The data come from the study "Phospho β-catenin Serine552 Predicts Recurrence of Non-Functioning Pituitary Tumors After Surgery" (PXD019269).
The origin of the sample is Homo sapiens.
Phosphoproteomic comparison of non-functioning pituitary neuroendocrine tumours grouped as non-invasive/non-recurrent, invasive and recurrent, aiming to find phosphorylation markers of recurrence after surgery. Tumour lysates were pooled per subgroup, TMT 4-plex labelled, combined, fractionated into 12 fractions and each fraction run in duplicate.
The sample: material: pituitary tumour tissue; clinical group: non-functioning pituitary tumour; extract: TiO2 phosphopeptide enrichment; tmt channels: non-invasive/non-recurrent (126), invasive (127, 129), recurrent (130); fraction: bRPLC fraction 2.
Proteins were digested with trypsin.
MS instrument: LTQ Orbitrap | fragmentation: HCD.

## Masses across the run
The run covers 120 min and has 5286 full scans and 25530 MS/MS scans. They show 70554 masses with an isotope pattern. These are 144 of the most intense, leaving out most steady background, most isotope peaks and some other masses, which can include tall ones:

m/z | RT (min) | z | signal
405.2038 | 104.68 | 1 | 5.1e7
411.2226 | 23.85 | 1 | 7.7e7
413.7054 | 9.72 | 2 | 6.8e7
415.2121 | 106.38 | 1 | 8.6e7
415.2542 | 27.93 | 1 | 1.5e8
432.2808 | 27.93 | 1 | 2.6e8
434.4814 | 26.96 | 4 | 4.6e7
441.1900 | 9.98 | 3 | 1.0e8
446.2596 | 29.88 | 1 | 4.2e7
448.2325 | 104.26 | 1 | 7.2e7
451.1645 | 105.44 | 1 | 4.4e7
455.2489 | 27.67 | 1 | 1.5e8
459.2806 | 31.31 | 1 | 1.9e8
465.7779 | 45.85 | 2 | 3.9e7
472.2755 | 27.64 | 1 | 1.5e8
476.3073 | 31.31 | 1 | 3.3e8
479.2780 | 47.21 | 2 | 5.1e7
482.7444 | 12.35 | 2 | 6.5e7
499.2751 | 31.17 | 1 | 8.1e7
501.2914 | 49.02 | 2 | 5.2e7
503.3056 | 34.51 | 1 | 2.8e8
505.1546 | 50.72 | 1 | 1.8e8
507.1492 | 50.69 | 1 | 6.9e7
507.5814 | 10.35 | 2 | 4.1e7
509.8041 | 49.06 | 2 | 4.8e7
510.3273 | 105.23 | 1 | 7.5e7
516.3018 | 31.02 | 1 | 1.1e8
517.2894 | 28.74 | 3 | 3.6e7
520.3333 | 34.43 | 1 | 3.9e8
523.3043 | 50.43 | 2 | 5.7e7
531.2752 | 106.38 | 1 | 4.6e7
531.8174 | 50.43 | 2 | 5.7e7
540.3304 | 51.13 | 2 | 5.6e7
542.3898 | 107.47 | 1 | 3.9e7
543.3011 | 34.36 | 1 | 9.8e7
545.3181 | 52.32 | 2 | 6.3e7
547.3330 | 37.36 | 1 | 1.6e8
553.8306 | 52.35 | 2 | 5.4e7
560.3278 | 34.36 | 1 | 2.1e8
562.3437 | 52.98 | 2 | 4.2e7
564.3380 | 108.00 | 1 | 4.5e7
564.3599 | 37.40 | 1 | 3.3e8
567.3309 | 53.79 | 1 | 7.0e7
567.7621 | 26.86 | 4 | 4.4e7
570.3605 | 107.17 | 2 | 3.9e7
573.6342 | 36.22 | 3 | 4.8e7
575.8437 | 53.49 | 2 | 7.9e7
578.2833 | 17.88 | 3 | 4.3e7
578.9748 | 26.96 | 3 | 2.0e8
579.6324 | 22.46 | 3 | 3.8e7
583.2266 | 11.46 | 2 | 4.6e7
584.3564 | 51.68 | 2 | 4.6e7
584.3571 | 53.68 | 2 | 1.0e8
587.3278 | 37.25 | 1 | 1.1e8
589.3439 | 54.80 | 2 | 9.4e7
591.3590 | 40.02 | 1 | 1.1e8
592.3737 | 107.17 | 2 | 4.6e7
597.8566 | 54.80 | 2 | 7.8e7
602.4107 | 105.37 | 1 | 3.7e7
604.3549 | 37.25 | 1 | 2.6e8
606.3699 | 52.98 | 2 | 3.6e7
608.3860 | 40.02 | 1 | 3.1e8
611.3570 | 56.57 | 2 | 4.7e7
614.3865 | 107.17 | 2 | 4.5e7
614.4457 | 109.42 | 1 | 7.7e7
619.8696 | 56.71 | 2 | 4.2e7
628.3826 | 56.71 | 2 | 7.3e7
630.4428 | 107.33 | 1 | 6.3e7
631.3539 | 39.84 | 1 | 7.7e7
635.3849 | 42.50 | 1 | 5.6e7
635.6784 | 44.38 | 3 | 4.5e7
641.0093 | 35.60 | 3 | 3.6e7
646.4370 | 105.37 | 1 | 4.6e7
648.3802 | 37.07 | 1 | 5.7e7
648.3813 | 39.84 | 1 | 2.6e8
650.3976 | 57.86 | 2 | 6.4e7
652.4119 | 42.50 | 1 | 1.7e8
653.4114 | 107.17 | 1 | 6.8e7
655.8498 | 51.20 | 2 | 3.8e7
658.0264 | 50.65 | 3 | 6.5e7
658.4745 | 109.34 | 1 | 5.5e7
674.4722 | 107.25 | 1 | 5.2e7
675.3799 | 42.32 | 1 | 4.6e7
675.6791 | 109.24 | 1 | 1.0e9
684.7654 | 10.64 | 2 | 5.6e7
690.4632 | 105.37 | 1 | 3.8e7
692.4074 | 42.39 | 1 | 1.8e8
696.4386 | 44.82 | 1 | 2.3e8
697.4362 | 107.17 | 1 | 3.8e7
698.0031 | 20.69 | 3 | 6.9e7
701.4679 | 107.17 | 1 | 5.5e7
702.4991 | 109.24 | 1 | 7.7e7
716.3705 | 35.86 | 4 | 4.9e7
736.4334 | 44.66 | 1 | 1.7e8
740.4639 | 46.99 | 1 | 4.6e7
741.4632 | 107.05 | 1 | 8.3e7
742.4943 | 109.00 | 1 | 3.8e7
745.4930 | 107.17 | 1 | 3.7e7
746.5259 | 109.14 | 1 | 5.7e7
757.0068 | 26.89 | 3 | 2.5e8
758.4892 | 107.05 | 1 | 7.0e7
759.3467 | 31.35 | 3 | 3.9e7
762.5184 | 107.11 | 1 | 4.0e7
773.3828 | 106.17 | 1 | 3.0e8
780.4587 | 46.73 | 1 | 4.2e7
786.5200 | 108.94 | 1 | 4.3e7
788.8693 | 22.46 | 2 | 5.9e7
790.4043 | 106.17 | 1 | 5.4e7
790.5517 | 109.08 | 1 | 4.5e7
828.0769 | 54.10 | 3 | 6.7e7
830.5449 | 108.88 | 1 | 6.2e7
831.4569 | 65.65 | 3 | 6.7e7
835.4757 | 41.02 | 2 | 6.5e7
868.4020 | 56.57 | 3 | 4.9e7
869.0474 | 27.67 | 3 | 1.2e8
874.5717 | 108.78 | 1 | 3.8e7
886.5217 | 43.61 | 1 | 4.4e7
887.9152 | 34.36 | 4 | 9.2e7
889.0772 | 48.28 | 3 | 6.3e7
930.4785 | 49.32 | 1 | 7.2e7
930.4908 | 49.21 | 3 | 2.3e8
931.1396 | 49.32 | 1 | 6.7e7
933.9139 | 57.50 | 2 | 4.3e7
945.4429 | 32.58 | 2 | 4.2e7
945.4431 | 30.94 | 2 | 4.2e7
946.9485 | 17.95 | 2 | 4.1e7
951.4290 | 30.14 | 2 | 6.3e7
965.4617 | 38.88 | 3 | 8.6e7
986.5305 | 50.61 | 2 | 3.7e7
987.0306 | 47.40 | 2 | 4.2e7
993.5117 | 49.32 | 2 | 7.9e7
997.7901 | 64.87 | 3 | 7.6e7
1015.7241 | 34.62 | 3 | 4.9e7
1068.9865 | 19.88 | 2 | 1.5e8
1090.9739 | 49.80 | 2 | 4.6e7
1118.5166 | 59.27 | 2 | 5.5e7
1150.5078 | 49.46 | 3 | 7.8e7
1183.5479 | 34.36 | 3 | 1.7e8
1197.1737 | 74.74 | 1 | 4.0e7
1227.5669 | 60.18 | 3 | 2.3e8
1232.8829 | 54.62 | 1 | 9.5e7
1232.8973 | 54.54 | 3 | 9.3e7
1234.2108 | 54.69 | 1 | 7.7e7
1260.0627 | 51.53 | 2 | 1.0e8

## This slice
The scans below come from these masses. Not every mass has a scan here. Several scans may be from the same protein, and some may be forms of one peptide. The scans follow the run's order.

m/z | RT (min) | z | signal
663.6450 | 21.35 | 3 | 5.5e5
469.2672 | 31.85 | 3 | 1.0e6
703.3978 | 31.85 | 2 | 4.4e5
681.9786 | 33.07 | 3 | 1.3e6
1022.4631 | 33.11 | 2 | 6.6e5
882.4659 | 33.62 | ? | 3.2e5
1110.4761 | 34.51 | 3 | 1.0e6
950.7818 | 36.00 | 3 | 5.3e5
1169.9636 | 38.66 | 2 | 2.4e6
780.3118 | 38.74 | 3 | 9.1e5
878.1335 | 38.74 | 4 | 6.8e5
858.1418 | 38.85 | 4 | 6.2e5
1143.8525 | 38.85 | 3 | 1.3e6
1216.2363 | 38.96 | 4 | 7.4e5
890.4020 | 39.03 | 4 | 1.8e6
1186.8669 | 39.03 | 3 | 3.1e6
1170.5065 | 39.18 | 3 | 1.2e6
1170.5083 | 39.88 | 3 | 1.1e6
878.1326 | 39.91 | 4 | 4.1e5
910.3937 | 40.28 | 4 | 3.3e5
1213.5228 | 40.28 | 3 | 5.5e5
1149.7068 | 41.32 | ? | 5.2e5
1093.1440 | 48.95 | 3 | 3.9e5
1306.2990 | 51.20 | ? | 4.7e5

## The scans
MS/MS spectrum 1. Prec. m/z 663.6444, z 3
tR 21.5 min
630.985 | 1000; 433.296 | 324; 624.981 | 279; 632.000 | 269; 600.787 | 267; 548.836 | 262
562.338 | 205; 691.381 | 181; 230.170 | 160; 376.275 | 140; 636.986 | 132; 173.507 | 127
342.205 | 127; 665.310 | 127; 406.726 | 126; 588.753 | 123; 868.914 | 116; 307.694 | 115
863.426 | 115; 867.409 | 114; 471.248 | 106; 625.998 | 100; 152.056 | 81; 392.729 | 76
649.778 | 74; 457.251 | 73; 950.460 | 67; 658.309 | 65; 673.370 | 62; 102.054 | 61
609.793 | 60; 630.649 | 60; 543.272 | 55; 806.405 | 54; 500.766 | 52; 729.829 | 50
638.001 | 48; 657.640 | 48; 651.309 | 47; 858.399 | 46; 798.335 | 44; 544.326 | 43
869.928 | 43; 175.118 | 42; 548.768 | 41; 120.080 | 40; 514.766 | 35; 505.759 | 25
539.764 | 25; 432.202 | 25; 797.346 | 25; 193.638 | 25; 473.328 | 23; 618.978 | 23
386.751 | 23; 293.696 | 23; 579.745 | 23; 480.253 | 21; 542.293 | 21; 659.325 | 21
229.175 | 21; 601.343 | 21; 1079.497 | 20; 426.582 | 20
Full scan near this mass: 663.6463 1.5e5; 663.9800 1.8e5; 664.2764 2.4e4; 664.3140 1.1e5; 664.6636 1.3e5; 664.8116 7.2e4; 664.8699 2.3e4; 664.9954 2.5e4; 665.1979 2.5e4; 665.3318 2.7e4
Annotated peaks:
376.28  y_1 +K[TMT6plex]
433.30  y_2 +G
562.34  y_3 +E
691.38  y_4 +E
806.41  y_5 +D
863.43  y_6 +G
950.46  y_7 +S
1079.50  y_8 +E
193.64  b_1(2+) +[TMT6plex]-R
307.69  b_3(2+) +VE
649.78  b_9(2+)
544.33  y_3-H2O
673.37  y_4-H2O
342.21  b_4-H3PO4(2+)
406.73  b_5-H3PO4(2+)
471.25  b_6-H3PO4(2+)
514.77  b_7-H3PO4(2+)
543.27  b_8-H3PO4(2+)
600.79  b_9-H3PO4(2+)
665.31  b_10-H3PO4(2+)
729.83  b_11-H3PO4(2+)
630.99  p-H3PO4(3+)
657.64  p-H2O(3+)
102.05  imm E
230.17  intact tag
First choice: [TMT6plex]-RVES[Phospho]EESGDEEGK[TMT6plex] (0.99)
From: Protein phosphatase 1 regulatory subunit 7 (PPP1R7, Q15435)

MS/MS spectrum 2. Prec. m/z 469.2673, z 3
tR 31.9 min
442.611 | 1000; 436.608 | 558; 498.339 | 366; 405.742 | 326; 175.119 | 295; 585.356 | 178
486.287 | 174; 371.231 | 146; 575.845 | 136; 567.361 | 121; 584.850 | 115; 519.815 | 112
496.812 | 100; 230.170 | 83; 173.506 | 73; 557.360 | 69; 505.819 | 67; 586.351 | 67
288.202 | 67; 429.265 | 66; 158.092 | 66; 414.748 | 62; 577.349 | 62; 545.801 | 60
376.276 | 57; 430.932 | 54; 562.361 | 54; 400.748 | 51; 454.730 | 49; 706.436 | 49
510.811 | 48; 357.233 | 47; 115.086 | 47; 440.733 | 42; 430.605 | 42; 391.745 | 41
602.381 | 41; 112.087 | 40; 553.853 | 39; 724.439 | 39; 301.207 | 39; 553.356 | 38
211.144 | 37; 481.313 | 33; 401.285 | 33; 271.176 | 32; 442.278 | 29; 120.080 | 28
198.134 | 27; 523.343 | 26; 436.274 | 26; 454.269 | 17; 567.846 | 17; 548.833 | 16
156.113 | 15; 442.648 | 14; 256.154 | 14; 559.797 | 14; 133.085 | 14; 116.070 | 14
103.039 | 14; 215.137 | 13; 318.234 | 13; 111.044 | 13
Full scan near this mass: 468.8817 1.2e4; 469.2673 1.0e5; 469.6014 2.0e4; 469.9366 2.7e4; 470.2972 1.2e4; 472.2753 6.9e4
Annotated peaks:
175.12  y_1 +R
288.20  y_2 +L
401.29  y_3 +L
498.34  y_4 +P
301.21  b_1 +[TMT6plex]-A
429.27  b_2 +Q
486.29  b_3 +G
585.36  b_4 +V
371.23  b_5(2+) +R
454.73  b_6(2+) +S[Phospho]
559.80  b_8(2+) +PL
158.09  y_1-NH3
271.18  y_2-NH3
481.31  y_4-NH3
567.36  y_5-H3PO4
405.74  b_6-H3PO4(2+)
454.27  b_7-H3PO4(2+)
510.81  b_8-H3PO4(2+)
557.36  a_4
436.61  p-H3PO4(3+)
211.14  int(PL)
112.09  imm R-NH3
230.17  intact tag
First choice: [TMT6plex]-AQGVRS[Phospho]PLLR (0.99)
From: TBC1 domain family member 4 (TBC1D4, O60343)

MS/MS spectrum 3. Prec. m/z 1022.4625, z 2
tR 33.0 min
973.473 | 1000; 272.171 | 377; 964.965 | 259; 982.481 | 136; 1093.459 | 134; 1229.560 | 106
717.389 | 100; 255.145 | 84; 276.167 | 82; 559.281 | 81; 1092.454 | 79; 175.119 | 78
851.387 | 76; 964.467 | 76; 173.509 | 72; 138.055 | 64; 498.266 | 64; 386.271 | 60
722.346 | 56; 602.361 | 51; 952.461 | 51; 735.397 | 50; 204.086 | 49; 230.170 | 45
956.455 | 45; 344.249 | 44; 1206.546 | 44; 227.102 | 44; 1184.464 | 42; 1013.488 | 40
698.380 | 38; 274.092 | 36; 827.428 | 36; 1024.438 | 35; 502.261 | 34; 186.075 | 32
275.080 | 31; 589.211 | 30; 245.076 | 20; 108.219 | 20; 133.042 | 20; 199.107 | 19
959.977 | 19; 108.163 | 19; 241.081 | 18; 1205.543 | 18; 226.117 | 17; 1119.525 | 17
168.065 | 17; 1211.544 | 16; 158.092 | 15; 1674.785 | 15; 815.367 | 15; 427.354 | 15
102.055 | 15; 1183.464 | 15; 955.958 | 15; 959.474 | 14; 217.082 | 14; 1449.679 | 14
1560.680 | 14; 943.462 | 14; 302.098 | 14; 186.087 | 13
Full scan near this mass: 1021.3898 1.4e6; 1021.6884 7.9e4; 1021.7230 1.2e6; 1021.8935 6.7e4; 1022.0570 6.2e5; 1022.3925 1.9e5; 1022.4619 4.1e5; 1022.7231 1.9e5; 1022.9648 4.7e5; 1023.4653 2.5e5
Annotated peaks:
175.12  y_1 +R
272.17  y_2 +P
498.27  y_4 +PE
698.38  y_6 +TV
827.43  y_7 +E
956.46  y_8 +E
1013.49  y_9 +G
1229.56  y_11 +SE
386.27  b_1 +[TMT6plex]-R
815.37  b_4 +FS[Phospho]D
158.09  y_1-NH3
255.15  y_2-NH3
1211.54  y_11-H2O
1560.68  y_14-H3PO4
602.36  b_3-H3PO4
717.39  b_4-H3PO4
1119.53  b_8-H3PO4
1674.79  b_13-H3PO4
973.47  p-H3PO4(2+)
199.11  int(PE-CO)
217.08  int(SE)
227.10  int(PE)
102.06  imm E
230.17  intact tag
First choice: [TMT6plex]-RFS[Phospho]DSEGEETVPEPR (0.95)
From: Battenin (CLN3, Q13286)

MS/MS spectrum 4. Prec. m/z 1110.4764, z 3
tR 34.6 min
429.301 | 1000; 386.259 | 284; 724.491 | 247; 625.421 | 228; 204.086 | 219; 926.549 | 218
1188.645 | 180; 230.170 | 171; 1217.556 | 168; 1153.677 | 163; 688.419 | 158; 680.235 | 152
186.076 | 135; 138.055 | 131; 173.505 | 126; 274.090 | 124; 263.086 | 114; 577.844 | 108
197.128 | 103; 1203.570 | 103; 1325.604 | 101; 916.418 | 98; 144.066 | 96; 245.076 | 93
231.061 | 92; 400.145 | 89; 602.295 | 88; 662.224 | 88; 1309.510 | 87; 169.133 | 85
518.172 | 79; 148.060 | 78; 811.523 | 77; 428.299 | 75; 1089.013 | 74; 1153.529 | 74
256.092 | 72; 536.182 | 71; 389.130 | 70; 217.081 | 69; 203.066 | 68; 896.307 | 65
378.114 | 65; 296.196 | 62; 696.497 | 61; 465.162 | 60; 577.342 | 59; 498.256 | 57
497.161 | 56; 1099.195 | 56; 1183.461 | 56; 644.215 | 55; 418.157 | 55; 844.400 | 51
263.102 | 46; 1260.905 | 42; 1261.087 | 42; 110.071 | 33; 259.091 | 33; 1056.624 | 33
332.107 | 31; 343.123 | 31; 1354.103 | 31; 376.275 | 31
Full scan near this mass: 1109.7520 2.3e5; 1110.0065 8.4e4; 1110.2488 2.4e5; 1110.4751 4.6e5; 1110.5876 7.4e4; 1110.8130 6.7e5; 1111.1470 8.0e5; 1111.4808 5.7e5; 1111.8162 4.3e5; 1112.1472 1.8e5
Annotated peaks:
148.06  y_1 +E
263.09  y_2 +D
378.11  y_3 +D
536.18  y_5 +GT
680.24  y_7 +GS
896.31  y_9 +SE
1309.51  y_12 +REQ
429.30  b_2 +AK[TMT6plex]
625.42  b_4 +PV
724.49  b_5 +V
811.52  b_6 +S
926.55  b_7 +D
1188.65  b_9 +FD
1089.01  b_17(2+)
1153.53  b_18(2+) +E
1217.56  b_19(2+) +Q
1261.09  b_20(2+) +S
1325.60  b_21(2+) +E
1354.10  b_22(2+) +G
245.08  y_2-H2O
518.17  y_5-H2O
662.22  y_7-H2O
696.50  a_5
169.13  int(PV-CO)
197.13  int(PV)
203.07  int(SD)
217.08  int(SE)
231.06  int(DD)
259.09  int(EE)
263.10  int(DF)
296.20  int(PVV)
332.11  int(SDE)
389.13  int(GTDD)
465.16  int(SDFD)
498.26  int(PVVSD)
230.17  intact tag
First choice: AK[TMT6plex]PVVSDFDSDEEQDEREQSEGSGTDDE (0.98)
From: SWI/SNF-related matrix-associated actin-dependent regulator of chromatin subfamily A member 2 (SMARCA2, P51531)

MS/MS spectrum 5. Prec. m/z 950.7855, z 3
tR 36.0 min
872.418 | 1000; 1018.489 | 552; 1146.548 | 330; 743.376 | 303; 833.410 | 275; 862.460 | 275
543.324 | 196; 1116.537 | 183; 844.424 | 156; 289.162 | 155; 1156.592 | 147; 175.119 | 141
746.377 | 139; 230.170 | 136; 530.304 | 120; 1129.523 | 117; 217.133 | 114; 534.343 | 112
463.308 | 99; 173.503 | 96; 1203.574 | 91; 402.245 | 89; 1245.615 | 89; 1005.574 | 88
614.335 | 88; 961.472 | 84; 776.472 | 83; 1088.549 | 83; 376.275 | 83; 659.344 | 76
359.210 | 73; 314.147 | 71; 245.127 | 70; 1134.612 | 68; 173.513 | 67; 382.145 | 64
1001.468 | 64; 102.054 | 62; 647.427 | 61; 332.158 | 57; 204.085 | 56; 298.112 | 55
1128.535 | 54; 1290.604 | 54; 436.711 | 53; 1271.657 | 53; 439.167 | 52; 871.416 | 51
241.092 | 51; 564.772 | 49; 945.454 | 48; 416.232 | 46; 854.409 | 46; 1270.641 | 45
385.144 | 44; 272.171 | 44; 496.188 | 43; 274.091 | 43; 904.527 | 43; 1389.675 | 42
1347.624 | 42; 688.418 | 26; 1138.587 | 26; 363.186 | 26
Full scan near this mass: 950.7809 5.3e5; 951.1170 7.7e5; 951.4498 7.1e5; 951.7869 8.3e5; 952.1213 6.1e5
Annotated peaks:
175.12  y_1 +R
289.16  y_2 +N
402.25  y_3 +L
530.30  y_4 +Q
659.34  y_5 +E
746.38  y_6 +S
833.41  y_7 +S
961.47  y_8 +Q
1018.49  y_9 +G
1146.55  y_10 +Q
1245.62  y_11 +V
1389.68  y_13 +GS
359.21  b_1 +[TMT6plex]-E
416.23  b_2 +G
614.34  b_4 +PT
743.38  b_5 +E
872.42  b_6 +E
1116.54  b_8 +PF
1203.57  b_9 +S
1290.60  b_10 +S
1347.62  b_11 +G
1001.47  y_9-NH3
1128.54  y_10-H2O
1129.52  y_10-NH3
564.77  y_10-H2O(2+)
854.41  b_6-H2O
844.42  a_6
1088.55  a_8
217.13  int(PF-CO)
245.13  int(PF)
314.15  int(QGQ)
332.16  int(PFS)
102.05  imm E
230.17  intact tag
First choice: [TMT6plex]-EGPTEEPFSSGGGGSVQGQSSEQLNR (0.99)
From: Mitochondrial outer membrane protein SLC25A46 (SLC25A46, Q96AG3)

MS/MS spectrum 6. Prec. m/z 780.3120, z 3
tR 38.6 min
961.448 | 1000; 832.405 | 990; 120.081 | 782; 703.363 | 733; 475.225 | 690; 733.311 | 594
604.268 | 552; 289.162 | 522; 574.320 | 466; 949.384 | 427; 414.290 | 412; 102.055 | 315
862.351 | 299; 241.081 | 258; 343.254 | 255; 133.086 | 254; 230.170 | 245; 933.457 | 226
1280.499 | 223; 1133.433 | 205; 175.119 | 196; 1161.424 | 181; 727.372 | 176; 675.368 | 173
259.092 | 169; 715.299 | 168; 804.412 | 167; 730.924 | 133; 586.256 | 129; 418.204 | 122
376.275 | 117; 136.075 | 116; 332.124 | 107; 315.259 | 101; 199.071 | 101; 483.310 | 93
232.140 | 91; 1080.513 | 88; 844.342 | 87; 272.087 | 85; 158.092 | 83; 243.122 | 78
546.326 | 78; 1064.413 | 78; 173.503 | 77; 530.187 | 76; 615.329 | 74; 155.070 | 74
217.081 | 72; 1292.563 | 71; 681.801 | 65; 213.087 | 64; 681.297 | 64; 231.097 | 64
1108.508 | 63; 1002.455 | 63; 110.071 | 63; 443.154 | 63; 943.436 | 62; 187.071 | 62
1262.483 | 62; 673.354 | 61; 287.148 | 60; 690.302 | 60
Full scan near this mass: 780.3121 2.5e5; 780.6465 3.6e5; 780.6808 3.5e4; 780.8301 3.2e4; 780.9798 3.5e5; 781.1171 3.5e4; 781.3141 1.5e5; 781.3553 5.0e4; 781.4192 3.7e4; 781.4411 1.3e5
Annotated peaks:
175.12  y_1 +R
232.14  y_2 +G
289.16  y_3 +G
418.20  y_4 +E
475.23  y_5 +G
604.27  y_6 +E
733.31  y_7 +E
862.35  y_8 +E
949.38  y_9 +S
1064.41  y_10 +D
343.25  b_1 +[TMT6plex]-I
414.29  b_2 +A
574.32  b_3 +C[Carbamidomethyl]
703.36  b_4 +E
832.41  b_5 +E
961.45  b_6 +E
1108.51  b_7 +F
158.09  y_1-NH3
586.26  y_6-H2O
715.30  y_7-H2O
844.34  y_8-H2O
1133.43  y_11-H3PO4
1280.50  y_12-H3PO4
943.44  b_6-H2O
1292.56  b_9-H3PO4
315.26  a_1
546.33  a_3
675.37  a_4
804.41  a_5
933.46  a_6
187.07  int(EG)
199.07  int(SE-H2O)
217.08  int(SE)
231.10  int(EE-CO)
241.08  int(EE-H2O)
259.09  int(EE)
102.06  imm E
120.08  imm F
230.17  intact tag
First choice: [TMT6plex]-IAC[Carbamidomethyl]EEEFS[Phospho]DSEEEGEGGR (0.99)
From: Histone deacetylase 1 (HDAC1, Q13547)

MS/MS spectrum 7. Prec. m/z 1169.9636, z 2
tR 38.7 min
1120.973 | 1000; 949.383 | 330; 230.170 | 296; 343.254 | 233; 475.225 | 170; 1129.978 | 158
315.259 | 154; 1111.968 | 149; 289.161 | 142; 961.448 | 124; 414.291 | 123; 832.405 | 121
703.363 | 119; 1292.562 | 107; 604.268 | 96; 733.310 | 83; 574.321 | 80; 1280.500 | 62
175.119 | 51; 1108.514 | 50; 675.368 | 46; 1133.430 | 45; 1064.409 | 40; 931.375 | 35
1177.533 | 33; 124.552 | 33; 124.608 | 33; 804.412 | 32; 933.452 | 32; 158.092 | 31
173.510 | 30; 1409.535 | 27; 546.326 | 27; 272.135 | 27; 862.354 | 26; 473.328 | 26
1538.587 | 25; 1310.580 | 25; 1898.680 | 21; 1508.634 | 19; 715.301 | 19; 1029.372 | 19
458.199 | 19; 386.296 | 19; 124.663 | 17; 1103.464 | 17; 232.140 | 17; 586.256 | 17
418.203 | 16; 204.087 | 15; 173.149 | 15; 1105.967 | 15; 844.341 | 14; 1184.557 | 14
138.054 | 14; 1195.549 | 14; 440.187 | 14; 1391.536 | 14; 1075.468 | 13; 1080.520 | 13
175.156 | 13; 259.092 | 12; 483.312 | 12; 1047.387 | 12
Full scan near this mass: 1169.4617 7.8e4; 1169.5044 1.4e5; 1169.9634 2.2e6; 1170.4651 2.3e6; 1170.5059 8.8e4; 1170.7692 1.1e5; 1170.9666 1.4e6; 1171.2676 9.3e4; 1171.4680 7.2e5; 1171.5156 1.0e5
Same neutral mass as scan 6, at another charge and at about the same time. Recurring here: scan 6's y_3, y_4, y_5, y_6, y_7, y_8, y_9 and y_10.
Annotated peaks:
175.12  y_1 +R
232.14  y_2 +G
289.16  y_3 +G
418.20  y_4 +E
475.23  y_5 +G
604.27  y_6 +E
733.31  y_7 +E
862.35  y_8 +E
949.38  y_9 +S
1064.41  y_10 +D
343.25  b_1 +[TMT6plex]-I
414.29  b_2 +A
574.32  b_3 +C[Carbamidomethyl]
703.36  b_4 +E
832.41  b_5 +E
961.45  b_6 +E
1108.51  b_7 +F
158.09  y_1-NH3
272.14  y_3-NH3
458.20  y_5-NH3
586.26  y_6-H2O
715.30  y_7-H2O
844.34  y_8-H2O
931.38  y_9-H2O
1047.39  y_10-NH3
1133.43  y_11-H3PO4
1280.50  y_12-H3PO4
1409.54  y_13-H3PO4
1538.59  y_14-H3PO4
1898.68  y_17-H3PO4
1177.53  b_8-H3PO4
1292.56  b_9-H3PO4
1508.63  b_11-H3PO4
315.26  a_1
386.30  a_2
546.33  a_3
675.37  a_4
804.41  a_5
933.45  a_6
1080.52  a_7
1120.97  p-H3PO4(2+)
259.09  int(EE)
230.17  intact tag
First choice: [TMT6plex]-IAC[Carbamidomethyl]EEEFS[Phospho]DSEEEGEGGR (0.95)
From: Histone deacetylase 1 (HDAC1, Q13547)

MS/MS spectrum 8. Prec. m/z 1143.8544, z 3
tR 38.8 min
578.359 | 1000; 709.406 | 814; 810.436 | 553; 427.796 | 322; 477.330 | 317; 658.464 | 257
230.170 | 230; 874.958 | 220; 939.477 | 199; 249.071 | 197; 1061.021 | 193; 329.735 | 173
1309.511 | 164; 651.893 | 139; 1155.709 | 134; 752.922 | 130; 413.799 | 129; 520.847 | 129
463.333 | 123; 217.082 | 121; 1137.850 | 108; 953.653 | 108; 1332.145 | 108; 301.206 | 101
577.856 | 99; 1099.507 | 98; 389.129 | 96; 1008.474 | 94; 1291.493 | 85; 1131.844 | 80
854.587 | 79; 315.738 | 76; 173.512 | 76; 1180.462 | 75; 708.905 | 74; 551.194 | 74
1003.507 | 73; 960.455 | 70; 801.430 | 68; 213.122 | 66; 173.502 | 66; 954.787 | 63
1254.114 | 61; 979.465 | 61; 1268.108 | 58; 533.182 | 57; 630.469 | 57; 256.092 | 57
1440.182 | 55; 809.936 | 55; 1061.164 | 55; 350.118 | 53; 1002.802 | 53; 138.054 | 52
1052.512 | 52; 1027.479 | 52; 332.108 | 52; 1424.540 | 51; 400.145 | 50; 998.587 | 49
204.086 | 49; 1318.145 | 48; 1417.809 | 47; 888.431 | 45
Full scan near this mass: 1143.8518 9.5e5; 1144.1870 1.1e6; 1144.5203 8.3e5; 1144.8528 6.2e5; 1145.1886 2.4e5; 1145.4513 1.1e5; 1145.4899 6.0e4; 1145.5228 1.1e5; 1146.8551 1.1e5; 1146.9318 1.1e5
Annotated peaks:
249.07  y_2 +DD
350.12  y_3 +T
551.19  y_6 +GSG
1180.46  y_11
1309.51  y_12 +E
1424.54  y_13 +D
301.21  b_1 +[TMT6plex]-A
658.46  b_2 +K[TMT6plex]
329.74  b_2(2+)
854.59  b_4 +PV
427.80  b_4(2+)
953.65  b_5 +V
477.33  b_5(2+)
520.85  b_6(2+) +S
1155.71  b_7 +D
578.36  b_7(2+)
651.89  b_8(2+) +F
1417.81  b_9 +D
709.41  b_9(2+)
752.92  b_10(2+) +S
810.44  b_11(2+) +D
874.96  b_12(2+) +E
939.48  b_13(2+) +E
1003.51  b_14(2+) +Q
1061.02  b_15(2+) +D
1268.11  b_18(2+) +ERE
1332.15  b_19(2+) +Q
1440.18  b_21(2+) +SE
332.11  y_3-H2O
389.13  y_4-H2O
533.18  y_6-H2O
1291.49  y_12-H2O
801.43  b_11-H2O(2+)
1052.51  b_15-NH3(2+)
630.47  a_2
1137.85  p-H2O(3+)
217.08  int(SE)
230.17  intact tag
First choice: [TMT6plex]-AK[TMT6plex]PVVSDFDSDEEQDEREQSEGSGTDD (0.99)
From: SWI/SNF-related matrix-associated actin-dependent regulator of chromatin subfamily A member 2 (SMARCA2, P51531)

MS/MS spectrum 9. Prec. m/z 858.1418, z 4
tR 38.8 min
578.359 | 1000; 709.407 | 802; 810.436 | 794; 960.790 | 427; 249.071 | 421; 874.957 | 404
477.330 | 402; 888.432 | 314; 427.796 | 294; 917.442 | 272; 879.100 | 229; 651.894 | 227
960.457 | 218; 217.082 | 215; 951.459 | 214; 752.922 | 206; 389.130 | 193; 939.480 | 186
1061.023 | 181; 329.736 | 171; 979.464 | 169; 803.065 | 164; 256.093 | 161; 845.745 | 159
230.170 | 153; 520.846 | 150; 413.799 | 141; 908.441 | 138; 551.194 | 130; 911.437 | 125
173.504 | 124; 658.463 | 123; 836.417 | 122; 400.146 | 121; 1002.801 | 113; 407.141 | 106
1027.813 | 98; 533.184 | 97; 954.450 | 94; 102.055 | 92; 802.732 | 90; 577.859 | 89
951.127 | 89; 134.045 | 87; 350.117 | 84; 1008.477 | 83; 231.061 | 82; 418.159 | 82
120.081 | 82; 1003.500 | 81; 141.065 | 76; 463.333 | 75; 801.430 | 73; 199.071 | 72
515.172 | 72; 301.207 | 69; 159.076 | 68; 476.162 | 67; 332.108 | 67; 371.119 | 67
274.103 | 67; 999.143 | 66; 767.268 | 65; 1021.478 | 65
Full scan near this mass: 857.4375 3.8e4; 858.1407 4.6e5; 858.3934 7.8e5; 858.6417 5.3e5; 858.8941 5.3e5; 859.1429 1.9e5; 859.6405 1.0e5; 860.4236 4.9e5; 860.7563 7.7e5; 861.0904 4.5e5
The same neutral mass as scan 8, in a different charge state and at about the same time. Recurring here: that scan's b_11(2+), b_12(2+), b_13(2+), b_14(2+), b_15(2+), y_2, y_3 and y_6.
Annotated peaks:
134.05  y_1 +D
249.07  y_2 +D
350.12  y_3 +T
407.14  y_4 +G
551.19  y_6 +GS
767.27  y_8 +SE
301.21  b_1 +[TMT6plex]-A
658.46  b_2 +K[TMT6plex]
329.74  b_2(2+)
427.80  b_4(2+) +PV
477.33  b_5(2+) +V
520.85  b_6(2+) +S
578.36  b_7(2+) +D
651.89  b_8(2+) +F
709.41  b_9(2+) +D
752.92  b_10(2+) +S
810.44  b_11(2+) +D
874.96  b_12(2+) +E
939.48  b_13(2+) +E
1003.50  b_14(2+) +Q
1061.02  b_15(2+) +D
802.73  b_17(3+) +ER
845.75  b_18(3+) +E
888.43  b_19(3+) +Q
917.44  b_20(3+) +S
960.46  b_21(3+) +E
979.46  b_22(3+) +G
1008.48  b_23(3+) +S
231.06  y_2-H2O
332.11  y_3-H2O
389.13  y_4-H2O
476.16  y_5-H2O
533.18  y_6-H2O
801.43  b_11-H2O(2+)
141.07  int(GT-H2O)
159.08  int(GT)
199.07  int(SE-H2O)
217.08  int(SE)
256.09  int(SEG-H2O)
274.10  int(SEG)
102.06  imm E
120.08  imm F
230.17  intact tag
803.07  b_17(3+) iso1
960.79  b_21(3+) iso1
First choice: [TMT6plex]-AK[TMT6plex]PVVSDFDSDEEQDEREQSEGSGTDD (0.99)
From: SWI/SNF-related matrix-associated actin-dependent regulator of chromatin subfamily A member 2 (SMARCA2, P51531)

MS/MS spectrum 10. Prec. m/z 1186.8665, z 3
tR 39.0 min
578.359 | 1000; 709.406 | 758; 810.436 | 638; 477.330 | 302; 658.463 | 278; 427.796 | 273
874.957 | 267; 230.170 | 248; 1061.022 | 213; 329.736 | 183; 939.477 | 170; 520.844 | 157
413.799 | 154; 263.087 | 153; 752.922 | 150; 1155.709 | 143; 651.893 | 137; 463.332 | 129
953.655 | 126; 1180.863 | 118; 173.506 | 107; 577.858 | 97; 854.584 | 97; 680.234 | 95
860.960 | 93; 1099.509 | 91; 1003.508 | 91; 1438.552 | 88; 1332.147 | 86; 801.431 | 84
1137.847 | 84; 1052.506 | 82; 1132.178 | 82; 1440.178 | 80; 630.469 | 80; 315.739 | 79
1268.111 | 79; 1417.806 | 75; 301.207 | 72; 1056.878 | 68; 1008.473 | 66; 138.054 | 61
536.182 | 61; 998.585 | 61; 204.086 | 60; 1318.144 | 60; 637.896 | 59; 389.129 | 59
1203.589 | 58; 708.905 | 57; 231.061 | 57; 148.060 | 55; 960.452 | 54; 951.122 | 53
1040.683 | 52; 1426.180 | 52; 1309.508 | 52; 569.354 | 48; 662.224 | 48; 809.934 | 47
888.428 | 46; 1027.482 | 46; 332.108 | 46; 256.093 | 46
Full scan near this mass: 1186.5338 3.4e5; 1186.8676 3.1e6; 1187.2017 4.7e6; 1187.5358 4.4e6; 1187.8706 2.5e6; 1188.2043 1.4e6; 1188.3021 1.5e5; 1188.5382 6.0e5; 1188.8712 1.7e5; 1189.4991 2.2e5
Relative to scan 4, the neutral mass is about 229.17 Da heavier. Recurring here: that scan's y_1, y_2, y_5, y_7 and y_12. Shifted by that mass: scan 4's b_2 to 658.46, b_4 to 854.58, b_5 to 953.66, b_6 to 1040.68, b_7 to 1155.71.
Annotated peaks:
148.06  y_1 +E
263.09  y_2 +D
536.18  y_5 +GTD
680.23  y_7 +GS
1309.51  y_12
1438.55  y_13 +E
301.21  b_1 +[TMT6plex]-A
658.46  b_2 +K[TMT6plex]
329.74  b_2(2+)
854.58  b_4 +PV
427.80  b_4(2+)
953.66  b_5 +V
477.33  b_5(2+)
1040.68  b_6 +S
520.84  b_6(2+)
1155.71  b_7 +D
578.36  b_7(2+)
651.89  b_8(2+) +F
1417.81  b_9 +D
709.41  b_9(2+)
752.92  b_10(2+) +S
810.44  b_11(2+) +D
874.96  b_12(2+) +E
939.48  b_13(2+) +E
1003.51  b_14(2+) +Q
1061.02  b_15(2+) +D
1203.59  b_17(2+) +ER
1268.11  b_18(2+) +E
1332.15  b_19(2+) +Q
1440.18  b_21(2+) +SE
662.22  y_7-H2O
569.35  b_7-H2O(2+)
801.43  b_11-H2O(2+)
1052.51  b_15-NH3(2+)
630.47  a_2
1180.86  p-H2O(3+)
231.06  int(DD)
332.11  int(SDE)
389.13  int(GTDD)
230.17  intact tag
First choice: [TMT6plex]-AK[TMT6plex]PVVSDFDSDEEQDEREQSEGSGTDDE (0.99)
From: SWI/SNF-related matrix-associated actin-dependent regulator of chromatin subfamily A member 2 (SMARCA2, P51531)

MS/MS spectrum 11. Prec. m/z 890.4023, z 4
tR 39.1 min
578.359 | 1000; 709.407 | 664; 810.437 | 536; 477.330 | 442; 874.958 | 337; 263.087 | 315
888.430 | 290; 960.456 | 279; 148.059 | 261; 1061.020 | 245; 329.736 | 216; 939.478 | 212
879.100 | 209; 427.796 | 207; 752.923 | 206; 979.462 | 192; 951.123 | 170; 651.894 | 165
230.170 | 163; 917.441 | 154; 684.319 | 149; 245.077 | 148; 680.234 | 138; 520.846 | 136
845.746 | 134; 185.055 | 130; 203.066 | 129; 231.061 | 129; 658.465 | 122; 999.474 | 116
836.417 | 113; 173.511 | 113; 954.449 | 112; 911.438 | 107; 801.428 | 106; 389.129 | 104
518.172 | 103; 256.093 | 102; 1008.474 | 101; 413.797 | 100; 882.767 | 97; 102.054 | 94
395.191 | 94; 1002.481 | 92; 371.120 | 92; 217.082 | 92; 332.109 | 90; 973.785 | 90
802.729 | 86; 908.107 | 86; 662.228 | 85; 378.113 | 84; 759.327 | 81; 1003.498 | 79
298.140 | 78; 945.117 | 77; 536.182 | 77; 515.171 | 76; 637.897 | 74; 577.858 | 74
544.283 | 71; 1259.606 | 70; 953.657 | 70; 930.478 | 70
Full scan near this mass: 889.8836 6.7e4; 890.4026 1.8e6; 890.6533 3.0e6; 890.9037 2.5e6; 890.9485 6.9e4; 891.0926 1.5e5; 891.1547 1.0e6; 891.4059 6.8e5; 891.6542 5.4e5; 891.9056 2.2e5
The same neutral mass as scan 10, in a different charge state and at about the same time. Recurring here: scan 10's b_11(2+), b_12(2+), b_13(2+), b_15(2+), y_1, y_2, y_5 and y_7.
Annotated peaks:
148.06  y_1 +E
263.09  y_2 +D
378.11  y_3 +D
536.18  y_5 +GT
680.23  y_7 +GS
658.47  b_2 +[TMT6plex]-AK[TMT6plex]
329.74  b_2(2+)
427.80  b_4(2+) +PV
953.66  b_5 +V
477.33  b_5(2+)
520.85  b_6(2+) +S
578.36  b_7(2+) +D
651.89  b_8(2+) +F
709.41  b_9(2+) +D
752.92  b_10(2+) +S
810.44  b_11(2+) +D
874.96  b_12(2+) +E
939.48  b_13(2+) +E
1061.02  b_15(2+) +QD
802.73  b_17(3+) +ER
845.75  b_18(3+) +E
888.43  b_19(3+) +Q
917.44  b_20(3+) +S
960.46  b_21(3+) +E
979.46  b_22(3+) +G
1008.47  b_23(3+) +S
245.08  y_2-H2O
518.17  y_5-H2O
662.23  y_7-H2O
801.43  b_11-H2O(2+)
930.48  b_13-H2O(2+)
1259.61  b_18-NH3(2+)
185.06  int(SD-H2O)
203.07  int(SD)
217.08  int(SE)
231.06  int(DD)
332.11  int(SDE)
389.13  int(GTDD)
102.05  imm E
230.17  intact tag
First choice: [TMT6plex]-AK[TMT6plex]PVVSDFDSDEEQDEREQSEGSGTDDE (0.99)
From: SWI/SNF-related matrix-associated actin-dependent regulator of chromatin subfamily A member 2 (SMARCA2, P51531)

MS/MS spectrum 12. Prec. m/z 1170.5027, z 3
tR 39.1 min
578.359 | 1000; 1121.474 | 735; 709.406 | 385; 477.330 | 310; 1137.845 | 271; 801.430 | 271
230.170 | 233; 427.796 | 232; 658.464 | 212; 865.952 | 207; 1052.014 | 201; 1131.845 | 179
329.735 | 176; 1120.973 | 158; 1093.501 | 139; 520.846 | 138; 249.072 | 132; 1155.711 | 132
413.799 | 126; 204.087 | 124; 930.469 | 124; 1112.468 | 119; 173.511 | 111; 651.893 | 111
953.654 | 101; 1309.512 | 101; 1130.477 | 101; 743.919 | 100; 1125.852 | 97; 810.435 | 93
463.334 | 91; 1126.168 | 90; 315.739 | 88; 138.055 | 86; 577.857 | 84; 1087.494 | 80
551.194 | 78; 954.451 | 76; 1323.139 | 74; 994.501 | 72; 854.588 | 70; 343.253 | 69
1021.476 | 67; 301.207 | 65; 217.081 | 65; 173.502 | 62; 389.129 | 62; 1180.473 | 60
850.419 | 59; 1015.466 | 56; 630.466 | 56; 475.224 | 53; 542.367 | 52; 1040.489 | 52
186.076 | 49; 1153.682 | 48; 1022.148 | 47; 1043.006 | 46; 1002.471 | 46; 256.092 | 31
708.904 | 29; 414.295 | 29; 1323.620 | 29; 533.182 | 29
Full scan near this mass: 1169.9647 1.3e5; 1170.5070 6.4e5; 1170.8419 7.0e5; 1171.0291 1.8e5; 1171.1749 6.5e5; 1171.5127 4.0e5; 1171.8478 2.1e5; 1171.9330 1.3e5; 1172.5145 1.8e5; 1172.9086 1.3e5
Compared with scan 8, the neutral mass is about 79.94 Da heavier. Shared peaks include scan 8's b_7, b_7(2+), b_8(2+), b_9(2+), y_2, y_6, y_11 and y_12. Moved by the same mass, divided by the ion's charge: that scan's b_11(2+) to 850.42.
Annotated peaks:
249.07  y_2 +DD
551.19  y_6
1180.47  y_11
1309.51  y_12 +E
301.21  b_1 +[TMT6plex]-A
658.46  b_2 +K[TMT6plex]
329.74  b_2(2+)
854.59  b_4 +PV
427.80  b_4(2+)
953.65  b_5 +V
477.33  b_5(2+)
520.85  b_6(2+) +S
1155.71  b_7 +D
578.36  b_7(2+)
651.89  b_8(2+) +F
709.41  b_9(2+) +D
850.42  b_11(2+) +S[Phospho]D
389.13  y_4-H2O
533.18  y_6-H2O
743.92  b_10-H3PO4(2+)
801.43  b_11-H3PO4(2+)
865.95  b_12-H3PO4(2+)
930.47  b_13-H3PO4(2+)
994.50  b_14-H3PO4(2+)
1052.01  b_15-H3PO4(2+)
1323.14  b_19-H3PO4(2+)
630.47  a_2
1137.85  p-H3PO4(3+)
217.08  int(SE)
230.17  intact tag
First choice: [TMT6plex]-AK[TMT6plex]PVVSDFDS[Phospho]DEEQDEREQSEGSGTDD (0.95)
From: SWI/SNF-related matrix-associated actin-dependent regulator of chromatin subfamily A member 2 (SMARCA2, P51531)

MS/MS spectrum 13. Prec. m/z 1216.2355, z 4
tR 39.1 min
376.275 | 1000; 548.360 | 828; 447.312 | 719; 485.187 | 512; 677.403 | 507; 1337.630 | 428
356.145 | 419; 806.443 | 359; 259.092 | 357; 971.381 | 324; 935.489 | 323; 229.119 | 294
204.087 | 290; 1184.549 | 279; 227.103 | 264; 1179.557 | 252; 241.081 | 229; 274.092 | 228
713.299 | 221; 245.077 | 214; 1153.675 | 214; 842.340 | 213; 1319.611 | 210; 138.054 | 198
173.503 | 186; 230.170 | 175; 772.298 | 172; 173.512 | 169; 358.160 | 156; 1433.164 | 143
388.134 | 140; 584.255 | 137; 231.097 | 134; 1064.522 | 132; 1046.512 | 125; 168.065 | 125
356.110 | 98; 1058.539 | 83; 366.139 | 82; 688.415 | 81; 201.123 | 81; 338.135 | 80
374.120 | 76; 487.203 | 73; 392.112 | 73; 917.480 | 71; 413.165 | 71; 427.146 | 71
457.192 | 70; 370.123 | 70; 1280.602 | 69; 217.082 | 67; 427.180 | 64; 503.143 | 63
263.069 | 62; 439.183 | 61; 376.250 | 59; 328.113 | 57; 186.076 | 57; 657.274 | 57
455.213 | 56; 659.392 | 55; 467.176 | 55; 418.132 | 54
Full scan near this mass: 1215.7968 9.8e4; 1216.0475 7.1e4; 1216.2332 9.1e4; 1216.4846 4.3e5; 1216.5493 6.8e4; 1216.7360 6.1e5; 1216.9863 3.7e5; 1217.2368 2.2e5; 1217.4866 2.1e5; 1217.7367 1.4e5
Annotated peaks:
376.28  y_1 +K[TMT6plex]
447.31  y_2 +A
548.36  y_3 +T
677.40  y_4 +E
806.44  y_5 +E
935.49  y_6 +E
1064.52  y_7 +E
1179.56  y_8 +D
1280.60  y_9 +T
1337.63  y_10 +G
229.12  b_2 +VE
358.16  b_3 +E
487.20  b_4 +E
584.26  b_5 +P
713.30  b_6 +E
842.34  b_7 +E
971.38  b_8 +E
659.39  y_4-H2O
917.48  y_6-H2O
1046.51  y_7-H2O
1319.61  y_10-H2O
201.12  a_2
217.08  int(DT)
227.10  int(EP)
231.10  int(ET)
241.08  int(EE-H2O)
245.08  int(ED)
259.09  int(EE)
263.07  int(M[Oxidation]D)
338.14  int(EEP-H2O)
356.11  int(EDE-H2O)
356.15  int(EEP)
370.12  int(EEE-H2O)
374.12  int(EDE)
388.13  int(EEE)
392.11  int(EM[Oxidation]D)
457.19  int(PEET)
485.19  int(EEEP)
657.27  int(PEETAE)
230.17  intact tag
First choice: VEEEPEEEPEETAEDTTEDTEQDEDEEM[Oxidation]DVGTDEEEETAK[TMT6plex] (0.70); else VEEEPEEEP[Oxidation]EETAEDTTEDTEQDEDEEMDVGTDEEEETAK[TMT6plex] (0.20)
Same sequence; the site is what is uncertain.
From: Endoplasmin (HSP90B1, P14625)

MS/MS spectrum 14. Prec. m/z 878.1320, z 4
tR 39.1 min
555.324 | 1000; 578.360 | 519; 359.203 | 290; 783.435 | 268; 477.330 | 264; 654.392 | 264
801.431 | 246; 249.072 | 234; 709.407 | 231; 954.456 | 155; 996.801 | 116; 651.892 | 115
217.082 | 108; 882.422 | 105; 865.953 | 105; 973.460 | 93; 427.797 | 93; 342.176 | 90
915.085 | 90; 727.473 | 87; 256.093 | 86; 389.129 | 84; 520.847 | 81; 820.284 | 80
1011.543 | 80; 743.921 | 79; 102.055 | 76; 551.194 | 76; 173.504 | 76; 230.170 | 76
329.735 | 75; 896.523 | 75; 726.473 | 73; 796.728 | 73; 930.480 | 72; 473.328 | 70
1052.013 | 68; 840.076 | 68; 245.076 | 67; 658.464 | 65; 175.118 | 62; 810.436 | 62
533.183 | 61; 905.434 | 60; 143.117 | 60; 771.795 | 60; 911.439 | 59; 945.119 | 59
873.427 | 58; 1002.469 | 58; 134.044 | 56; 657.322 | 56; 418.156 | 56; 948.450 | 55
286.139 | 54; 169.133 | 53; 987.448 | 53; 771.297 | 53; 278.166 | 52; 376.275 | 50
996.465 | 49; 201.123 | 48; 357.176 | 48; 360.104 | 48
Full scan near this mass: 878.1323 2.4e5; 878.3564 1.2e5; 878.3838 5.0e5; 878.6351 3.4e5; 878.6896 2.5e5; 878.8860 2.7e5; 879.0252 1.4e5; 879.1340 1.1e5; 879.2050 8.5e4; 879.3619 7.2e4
Same neutral mass as scan 12, in a different charge state and at about the same time. The peaks in common include scan 12's b_4(2+), b_5(2+), b_6(2+), b_7(2+), b_8(2+), b_9(2+), y_2 and y_6.
Annotated peaks:
134.04  y_1 +D
249.07  y_2 +D
551.19  y_6
658.46  b_2 +[TMT6plex]-AK[TMT6plex]
329.74  b_2(2+)
427.80  b_4(2+) +PV
477.33  b_5(2+) +V
520.85  b_6(2+) +S
578.36  b_7(2+) +D
651.89  b_8(2+) +F
709.41  b_9(2+) +D
915.09  b_19(3+)
389.13  y_4-H2O
533.18  y_6-H2O
743.92  b_10-H3PO4(2+)
801.43  b_11-H3PO4(2+)
865.95  b_12-H3PO4(2+)
930.48  b_13-H3PO4(2+)
1052.01  b_15-H3PO4(2+)
102.06  imm E
230.17  intact tag
First choice: [TMT6plex]-AK[TMT6plex]PVVSDFDS[Phospho]DEEQDEREQSEGSGTDD (0.98)
From: SWI/SNF-related matrix-associated actin-dependent regulator of chromatin subfamily A member 2 (SMARCA2, P51531)

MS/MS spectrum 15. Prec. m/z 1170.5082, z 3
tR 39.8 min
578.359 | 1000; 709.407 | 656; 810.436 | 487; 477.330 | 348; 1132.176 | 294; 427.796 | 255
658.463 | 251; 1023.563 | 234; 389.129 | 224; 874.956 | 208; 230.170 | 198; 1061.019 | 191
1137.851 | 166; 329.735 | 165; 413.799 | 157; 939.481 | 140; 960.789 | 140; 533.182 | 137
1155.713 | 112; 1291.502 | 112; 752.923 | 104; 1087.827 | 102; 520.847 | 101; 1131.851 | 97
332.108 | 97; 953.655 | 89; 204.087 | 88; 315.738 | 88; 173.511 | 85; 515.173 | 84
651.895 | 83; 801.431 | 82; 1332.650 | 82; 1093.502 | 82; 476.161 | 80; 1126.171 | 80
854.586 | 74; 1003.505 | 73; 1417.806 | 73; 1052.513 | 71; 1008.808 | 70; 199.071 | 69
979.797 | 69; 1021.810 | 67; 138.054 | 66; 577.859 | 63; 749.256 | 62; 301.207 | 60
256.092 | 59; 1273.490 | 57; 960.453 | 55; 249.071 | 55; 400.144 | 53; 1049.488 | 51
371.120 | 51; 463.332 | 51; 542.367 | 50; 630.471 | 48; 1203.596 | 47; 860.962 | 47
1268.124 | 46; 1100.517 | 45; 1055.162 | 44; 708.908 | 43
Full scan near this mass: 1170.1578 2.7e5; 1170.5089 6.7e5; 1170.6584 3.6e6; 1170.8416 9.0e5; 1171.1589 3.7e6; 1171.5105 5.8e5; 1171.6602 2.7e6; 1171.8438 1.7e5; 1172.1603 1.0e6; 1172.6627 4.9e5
The same neutral mass as scan 14, at another charge. A modification may sit on another residue here, which would move the fragments between the two sites. Recurring here: scan 14's b_2(2+), b_4(2+), b_5(2+), b_6(2+), b_7(2+), b_8(2+), b_9(2+) and y_2.
Annotated peaks:
249.07  y_2 +DD
301.21  b_1 +[TMT6plex]-A
658.46  b_2 +K[TMT6plex]
329.74  b_2(2+)
854.59  b_4 +PV
427.80  b_4(2+)
953.66  b_5 +V
477.33  b_5(2+)
520.85  b_6(2+) +S
1155.71  b_7 +D
578.36  b_7(2+)
651.90  b_8(2+) +F
1417.81  b_9 +D
709.41  b_9(2+)
752.92  b_10(2+) +S
810.44  b_11(2+) +D
874.96  b_12(2+) +E
939.48  b_13(2+) +E
1003.51  b_14(2+) +Q
1061.02  b_15(2+) +D
1203.60  b_17(2+) +ER
1268.12  b_18(2+) +E
332.11  y_3-H3PO4
389.13  y_4-H3PO4
476.16  y_5-H3PO4
533.18  y_6-H3PO4
749.26  y_8-H3PO4
1291.50  y_12-H3PO4
801.43  b_11-H2O(2+)
1052.51  b_15-NH3(2+)
630.47  a_2
1137.85  p-H3PO4(3+)
230.17  intact tag
First choice: [TMT6plex]-AK[TMT6plex]PVVSDFDSDEEQDEREQSEGSGT[Phospho]DD (0.80); else [TMT6plex]-AK[TMT6plex]PVVSDFDSDEEQDEREQSEGS[Phospho]GTDD (0.15)
Same sequence; the site is what is uncertain.
From: SWI/SNF-related matrix-associated actin-dependent regulator of chromatin subfamily A member 2 (SMARCA2, P51531)

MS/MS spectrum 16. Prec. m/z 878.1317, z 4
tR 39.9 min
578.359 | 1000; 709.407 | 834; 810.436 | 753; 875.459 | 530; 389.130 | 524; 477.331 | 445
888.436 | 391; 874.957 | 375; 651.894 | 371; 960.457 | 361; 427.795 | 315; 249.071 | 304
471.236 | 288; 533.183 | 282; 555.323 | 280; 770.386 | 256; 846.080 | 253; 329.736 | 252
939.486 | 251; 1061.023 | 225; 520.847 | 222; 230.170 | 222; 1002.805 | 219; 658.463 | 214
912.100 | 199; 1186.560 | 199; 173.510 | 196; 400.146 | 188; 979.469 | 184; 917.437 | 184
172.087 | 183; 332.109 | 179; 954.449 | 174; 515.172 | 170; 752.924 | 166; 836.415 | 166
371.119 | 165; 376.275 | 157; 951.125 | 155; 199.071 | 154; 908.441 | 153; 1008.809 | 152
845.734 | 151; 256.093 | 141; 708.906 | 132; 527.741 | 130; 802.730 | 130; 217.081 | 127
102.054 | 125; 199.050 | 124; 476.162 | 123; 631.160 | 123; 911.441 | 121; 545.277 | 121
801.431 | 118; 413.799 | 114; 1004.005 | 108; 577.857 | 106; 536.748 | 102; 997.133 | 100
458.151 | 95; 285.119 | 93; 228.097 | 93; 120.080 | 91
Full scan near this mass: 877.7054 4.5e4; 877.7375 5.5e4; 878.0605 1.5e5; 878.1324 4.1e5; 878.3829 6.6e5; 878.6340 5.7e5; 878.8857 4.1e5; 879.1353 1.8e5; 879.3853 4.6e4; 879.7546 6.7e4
The same precursor as scan 14. A modification may sit on another residue here, which would move the fragments between the two sites. Recurring here: scan 14's b_2(2+), b_4(2+), b_5(2+), b_6(2+), b_7(2+), b_8(2+), b_9(2+) and y_2.
Annotated peaks:
249.07  y_2 +DD
631.16  y_6
658.46  b_2 +[TMT6plex]-AK[TMT6plex]
329.74  b_2(2+)
427.80  b_4(2+) +PV
477.33  b_5(2+) +V
520.85  b_6(2+) +S
578.36  b_7(2+) +D
651.89  b_8(2+) +F
709.41  b_9(2+) +D
752.92  b_10(2+) +S
810.44  b_11(2+) +D
874.96  b_12(2+) +E
939.49  b_13(2+) +E
1061.02  b_15(2+) +QD
802.73  b_17(3+) +ER
888.44  b_19(3+) +EQ
917.44  b_20(3+) +S
960.46  b_21(3+) +E
979.47  b_22(3+) +G
332.11  y_3-H3PO4
389.13  y_4-H3PO4
476.16  y_5-H3PO4
533.18  y_6-H3PO4
801.43  b_11-H2O(2+)
199.07  int(SE-H2O)
217.08  int(SE)
102.05  imm E
120.08  imm F
230.17  intact tag
875.46  b_12(2+) iso1
First choice: [TMT6plex]-AK[TMT6plex]PVVSDFDSDEEQDEREQSEGSGT[Phospho]DD (0.95)
From: SWI/SNF-related matrix-associated actin-dependent regulator of chromatin subfamily A member 2 (SMARCA2, P51531)

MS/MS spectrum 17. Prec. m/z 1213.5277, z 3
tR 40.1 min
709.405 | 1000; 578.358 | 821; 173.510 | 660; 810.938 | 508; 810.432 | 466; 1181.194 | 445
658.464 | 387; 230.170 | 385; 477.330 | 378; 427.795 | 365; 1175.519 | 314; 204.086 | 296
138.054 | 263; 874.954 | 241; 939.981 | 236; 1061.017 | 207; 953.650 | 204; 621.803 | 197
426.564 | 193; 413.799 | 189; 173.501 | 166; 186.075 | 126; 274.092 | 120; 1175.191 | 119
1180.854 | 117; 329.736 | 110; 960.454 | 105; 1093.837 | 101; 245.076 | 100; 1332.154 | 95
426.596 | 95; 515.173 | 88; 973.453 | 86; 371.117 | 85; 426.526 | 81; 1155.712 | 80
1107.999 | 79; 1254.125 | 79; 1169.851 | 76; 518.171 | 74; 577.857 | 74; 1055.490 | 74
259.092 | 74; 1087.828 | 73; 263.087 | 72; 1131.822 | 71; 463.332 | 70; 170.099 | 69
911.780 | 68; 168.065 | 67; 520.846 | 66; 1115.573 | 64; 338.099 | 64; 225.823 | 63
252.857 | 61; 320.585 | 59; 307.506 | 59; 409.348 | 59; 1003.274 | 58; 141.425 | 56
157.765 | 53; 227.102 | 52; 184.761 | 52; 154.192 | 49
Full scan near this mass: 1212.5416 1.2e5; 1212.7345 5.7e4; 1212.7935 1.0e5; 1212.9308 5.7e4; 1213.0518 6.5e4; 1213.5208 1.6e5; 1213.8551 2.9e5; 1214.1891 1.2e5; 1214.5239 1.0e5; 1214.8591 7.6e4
Annotated peaks:
263.09  y_2 +DE
658.46  b_2 +[TMT6plex]-AK[TMT6plex]
329.74  b_2(2+)
427.80  b_4(2+) +PV
953.65  b_5 +V
477.33  b_5(2+)
520.85  b_6(2+) +S
1155.71  b_7 +D
578.36  b_7(2+)
709.41  b_9(2+) +FD
810.43  b_11(2+) +SD
874.95  b_12(2+) +E
1061.02  b_15(2+) +EQD
1332.15  b_19(2+)
245.08  y_2-H2O
518.17  y_5-H2O
1180.85  p-H3PO4(3+)
259.09  int(EE)
230.17  intact tag
810.94  b_11(2+) iso1
1181.19  p-H3PO4(3+) iso1
First choice: [TMT6plex]-AK[TMT6plex]PVVSDFDSDEEQDEREQS[Phospho]EGSGTDDE (0.40); else [TMT6plex]-AK[TMT6plex]PVVSDFDSDEEQDEREQSEGS[Phospho]GTDDE (0.25); else [TMT6plex]-AK[TMT6plex]PVVSDFDSDEEQDEREQSEGSGT[Phospho]DDE (0.25)
Same sequence; the site is what is uncertain.
From: SWI/SNF-related matrix-associated actin-dependent regulator of chromatin subfamily A member 2 (SMARCA2, P51531)

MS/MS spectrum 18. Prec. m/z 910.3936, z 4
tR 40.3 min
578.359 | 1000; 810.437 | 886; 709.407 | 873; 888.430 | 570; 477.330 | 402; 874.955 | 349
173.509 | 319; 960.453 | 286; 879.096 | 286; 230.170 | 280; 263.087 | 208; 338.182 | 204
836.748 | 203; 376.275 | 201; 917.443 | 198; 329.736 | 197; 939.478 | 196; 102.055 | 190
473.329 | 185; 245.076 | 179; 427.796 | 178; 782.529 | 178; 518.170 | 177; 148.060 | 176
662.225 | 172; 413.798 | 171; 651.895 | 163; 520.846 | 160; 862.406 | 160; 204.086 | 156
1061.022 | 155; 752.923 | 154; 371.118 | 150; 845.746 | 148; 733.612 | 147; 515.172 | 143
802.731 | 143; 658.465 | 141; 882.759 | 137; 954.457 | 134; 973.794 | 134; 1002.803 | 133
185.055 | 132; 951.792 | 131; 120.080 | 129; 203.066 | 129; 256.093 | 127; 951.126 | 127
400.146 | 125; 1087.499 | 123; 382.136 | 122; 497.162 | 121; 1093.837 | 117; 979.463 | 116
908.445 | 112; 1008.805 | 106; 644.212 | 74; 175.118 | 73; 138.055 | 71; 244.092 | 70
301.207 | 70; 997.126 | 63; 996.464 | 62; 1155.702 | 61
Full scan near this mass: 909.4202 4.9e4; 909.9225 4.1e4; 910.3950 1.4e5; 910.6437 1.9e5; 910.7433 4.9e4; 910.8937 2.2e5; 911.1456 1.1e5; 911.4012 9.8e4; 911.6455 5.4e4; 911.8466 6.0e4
Annotated peaks:
148.06  y_1 +E
263.09  y_2 +D
301.21  b_1 +[TMT6plex]-A
658.47  b_2 +K[TMT6plex]
329.74  b_2(2+)
427.80  b_4(2+) +PV
477.33  b_5(2+) +V
520.85  b_6(2+) +S
1155.70  b_7 +D
578.36  b_7(2+)
651.90  b_8(2+) +F
709.41  b_9(2+) +D
752.92  b_10(2+) +S
810.44  b_11(2+) +D
874.96  b_12(2+) +E
939.48  b_13(2+) +E
1061.02  b_15(2+) +QD
802.73  b_17(3+) +ER
845.75  b_18(3+) +E
888.43  b_19(3+) +Q
917.44  b_20(3+) +S
960.45  b_21(3+) +E
979.46  b_22(3+) +G
245.08  y_2-H2O
518.17  y_5-H3PO4
662.23  y_7-H3PO4
185.06  int(SD-H2O)
203.07  int(SD)
244.09  int(QD)
102.06  imm E
120.08  imm F
230.17  intact tag
First choice: [TMT6plex]-AK[TMT6plex]PVVSDFDSDEEQDEREQSEGSGT[Phospho]DDE (0.40); else [TMT6plex]-AK[TMT6plex]PVVSDFDSDEEQDEREQSEGS[Phospho]GTDDE (0.35); else [TMT6plex]-AK[TMT6plex]PVVSDFDSDEEQDEREQS[Phospho]EGSGTDDE (0.25)
Same sequence; the site is what is uncertain.
From: SWI/SNF-related matrix-associated actin-dependent regulator of chromatin subfamily A member 2 (SMARCA2, P51531)

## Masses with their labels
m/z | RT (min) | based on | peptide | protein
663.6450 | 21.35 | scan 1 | [TMT6plex]-RVES[Phospho]EESGDEEGK[TMT6plex] | PPP1R7
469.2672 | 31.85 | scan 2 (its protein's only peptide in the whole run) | [TMT6plex]-AQGVRS[Phospho]PLLR | TBC1D4 (rests on one peptide)
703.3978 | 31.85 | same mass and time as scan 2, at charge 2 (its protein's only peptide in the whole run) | [TMT6plex]-AQGVRS[Phospho]PLLR | TBC1D4 (rests on one peptide)
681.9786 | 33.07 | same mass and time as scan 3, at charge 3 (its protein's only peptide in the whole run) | [TMT6plex]-RFS[Phospho]DSEGEETVPEPR | CLN3 (rests on one peptide)
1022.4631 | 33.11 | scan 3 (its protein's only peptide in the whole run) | [TMT6plex]-RFS[Phospho]DSEGEETVPEPR | CLN3 (rests on one peptide)
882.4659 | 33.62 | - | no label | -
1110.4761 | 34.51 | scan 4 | AK[TMT6plex]PVVSDFDSDEEQDEREQSEGSGTDDE | SMARCA2
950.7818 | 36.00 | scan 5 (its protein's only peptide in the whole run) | [TMT6plex]-EGPTEEPFSSGGGGSVQGQSSEQLNR | SLC25A46 (rests on one peptide)
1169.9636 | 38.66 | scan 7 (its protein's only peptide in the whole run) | [TMT6plex]-IAC[Carbamidomethyl]EEEFS[Phospho]DSEEEGEGGR | HDAC1 (rests on one peptide)
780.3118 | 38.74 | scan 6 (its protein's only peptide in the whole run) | [TMT6plex]-IAC[Carbamidomethyl]EEEFS[Phospho]DSEEEGEGGR | HDAC1 (rests on one peptide)
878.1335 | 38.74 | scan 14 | [TMT6plex]-AK[TMT6plex]PVVSDFDS[Phospho]DEEQDEREQSEGSGTDD | SMARCA2
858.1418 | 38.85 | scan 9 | [TMT6plex]-AK[TMT6plex]PVVSDFDSDEEQDEREQSEGSGTDD | SMARCA2
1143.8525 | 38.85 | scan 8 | [TMT6plex]-AK[TMT6plex]PVVSDFDSDEEQDEREQSEGSGTDD | SMARCA2
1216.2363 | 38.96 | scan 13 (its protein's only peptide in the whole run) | VEEEPEEEPEETAEDTTEDTEQDEDEEM[Oxidation]DVGTDEEEETAK[TMT6plex] (site uncertain) | HSP90B1 (rests on one peptide)
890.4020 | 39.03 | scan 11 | [TMT6plex]-AK[TMT6plex]PVVSDFDSDEEQDEREQSEGSGTDDE | SMARCA2
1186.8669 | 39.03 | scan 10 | [TMT6plex]-AK[TMT6plex]PVVSDFDSDEEQDEREQSEGSGTDDE | SMARCA2
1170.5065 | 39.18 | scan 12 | [TMT6plex]-AK[TMT6plex]PVVSDFDS[Phospho]DEEQDEREQSEGSGTDD | SMARCA2
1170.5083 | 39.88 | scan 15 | [TMT6plex]-AK[TMT6plex]PVVSDFDSDEEQDEREQSEGSGT[Phospho]DD (site uncertain) | SMARCA2
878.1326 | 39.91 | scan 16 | [TMT6plex]-AK[TMT6plex]PVVSDFDSDEEQDEREQSEGSGT[Phospho]DD | SMARCA2
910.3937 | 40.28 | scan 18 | [TMT6plex]-AK[TMT6plex]PVVSDFDSDEEQDEREQSEGSGT[Phospho]DDE (site uncertain) | SMARCA2
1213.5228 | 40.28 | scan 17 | [TMT6plex]-AK[TMT6plex]PVVSDFDSDEEQDEREQS[Phospho]EGSGTDDE (site uncertain) | SMARCA2
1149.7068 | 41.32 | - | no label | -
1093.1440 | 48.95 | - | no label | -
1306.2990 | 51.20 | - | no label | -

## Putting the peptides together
- Scans 4, 8, 9, 10, 11, 12, 14, 15, 16, 17 and 18: 2 peptides of SWI/SNF-related matrix-associated actin-dependent regulator of chromatin subfamily A member 2 (SMARCA2, P51531). These scans cover residues 1563-1590 of its 1590 residues.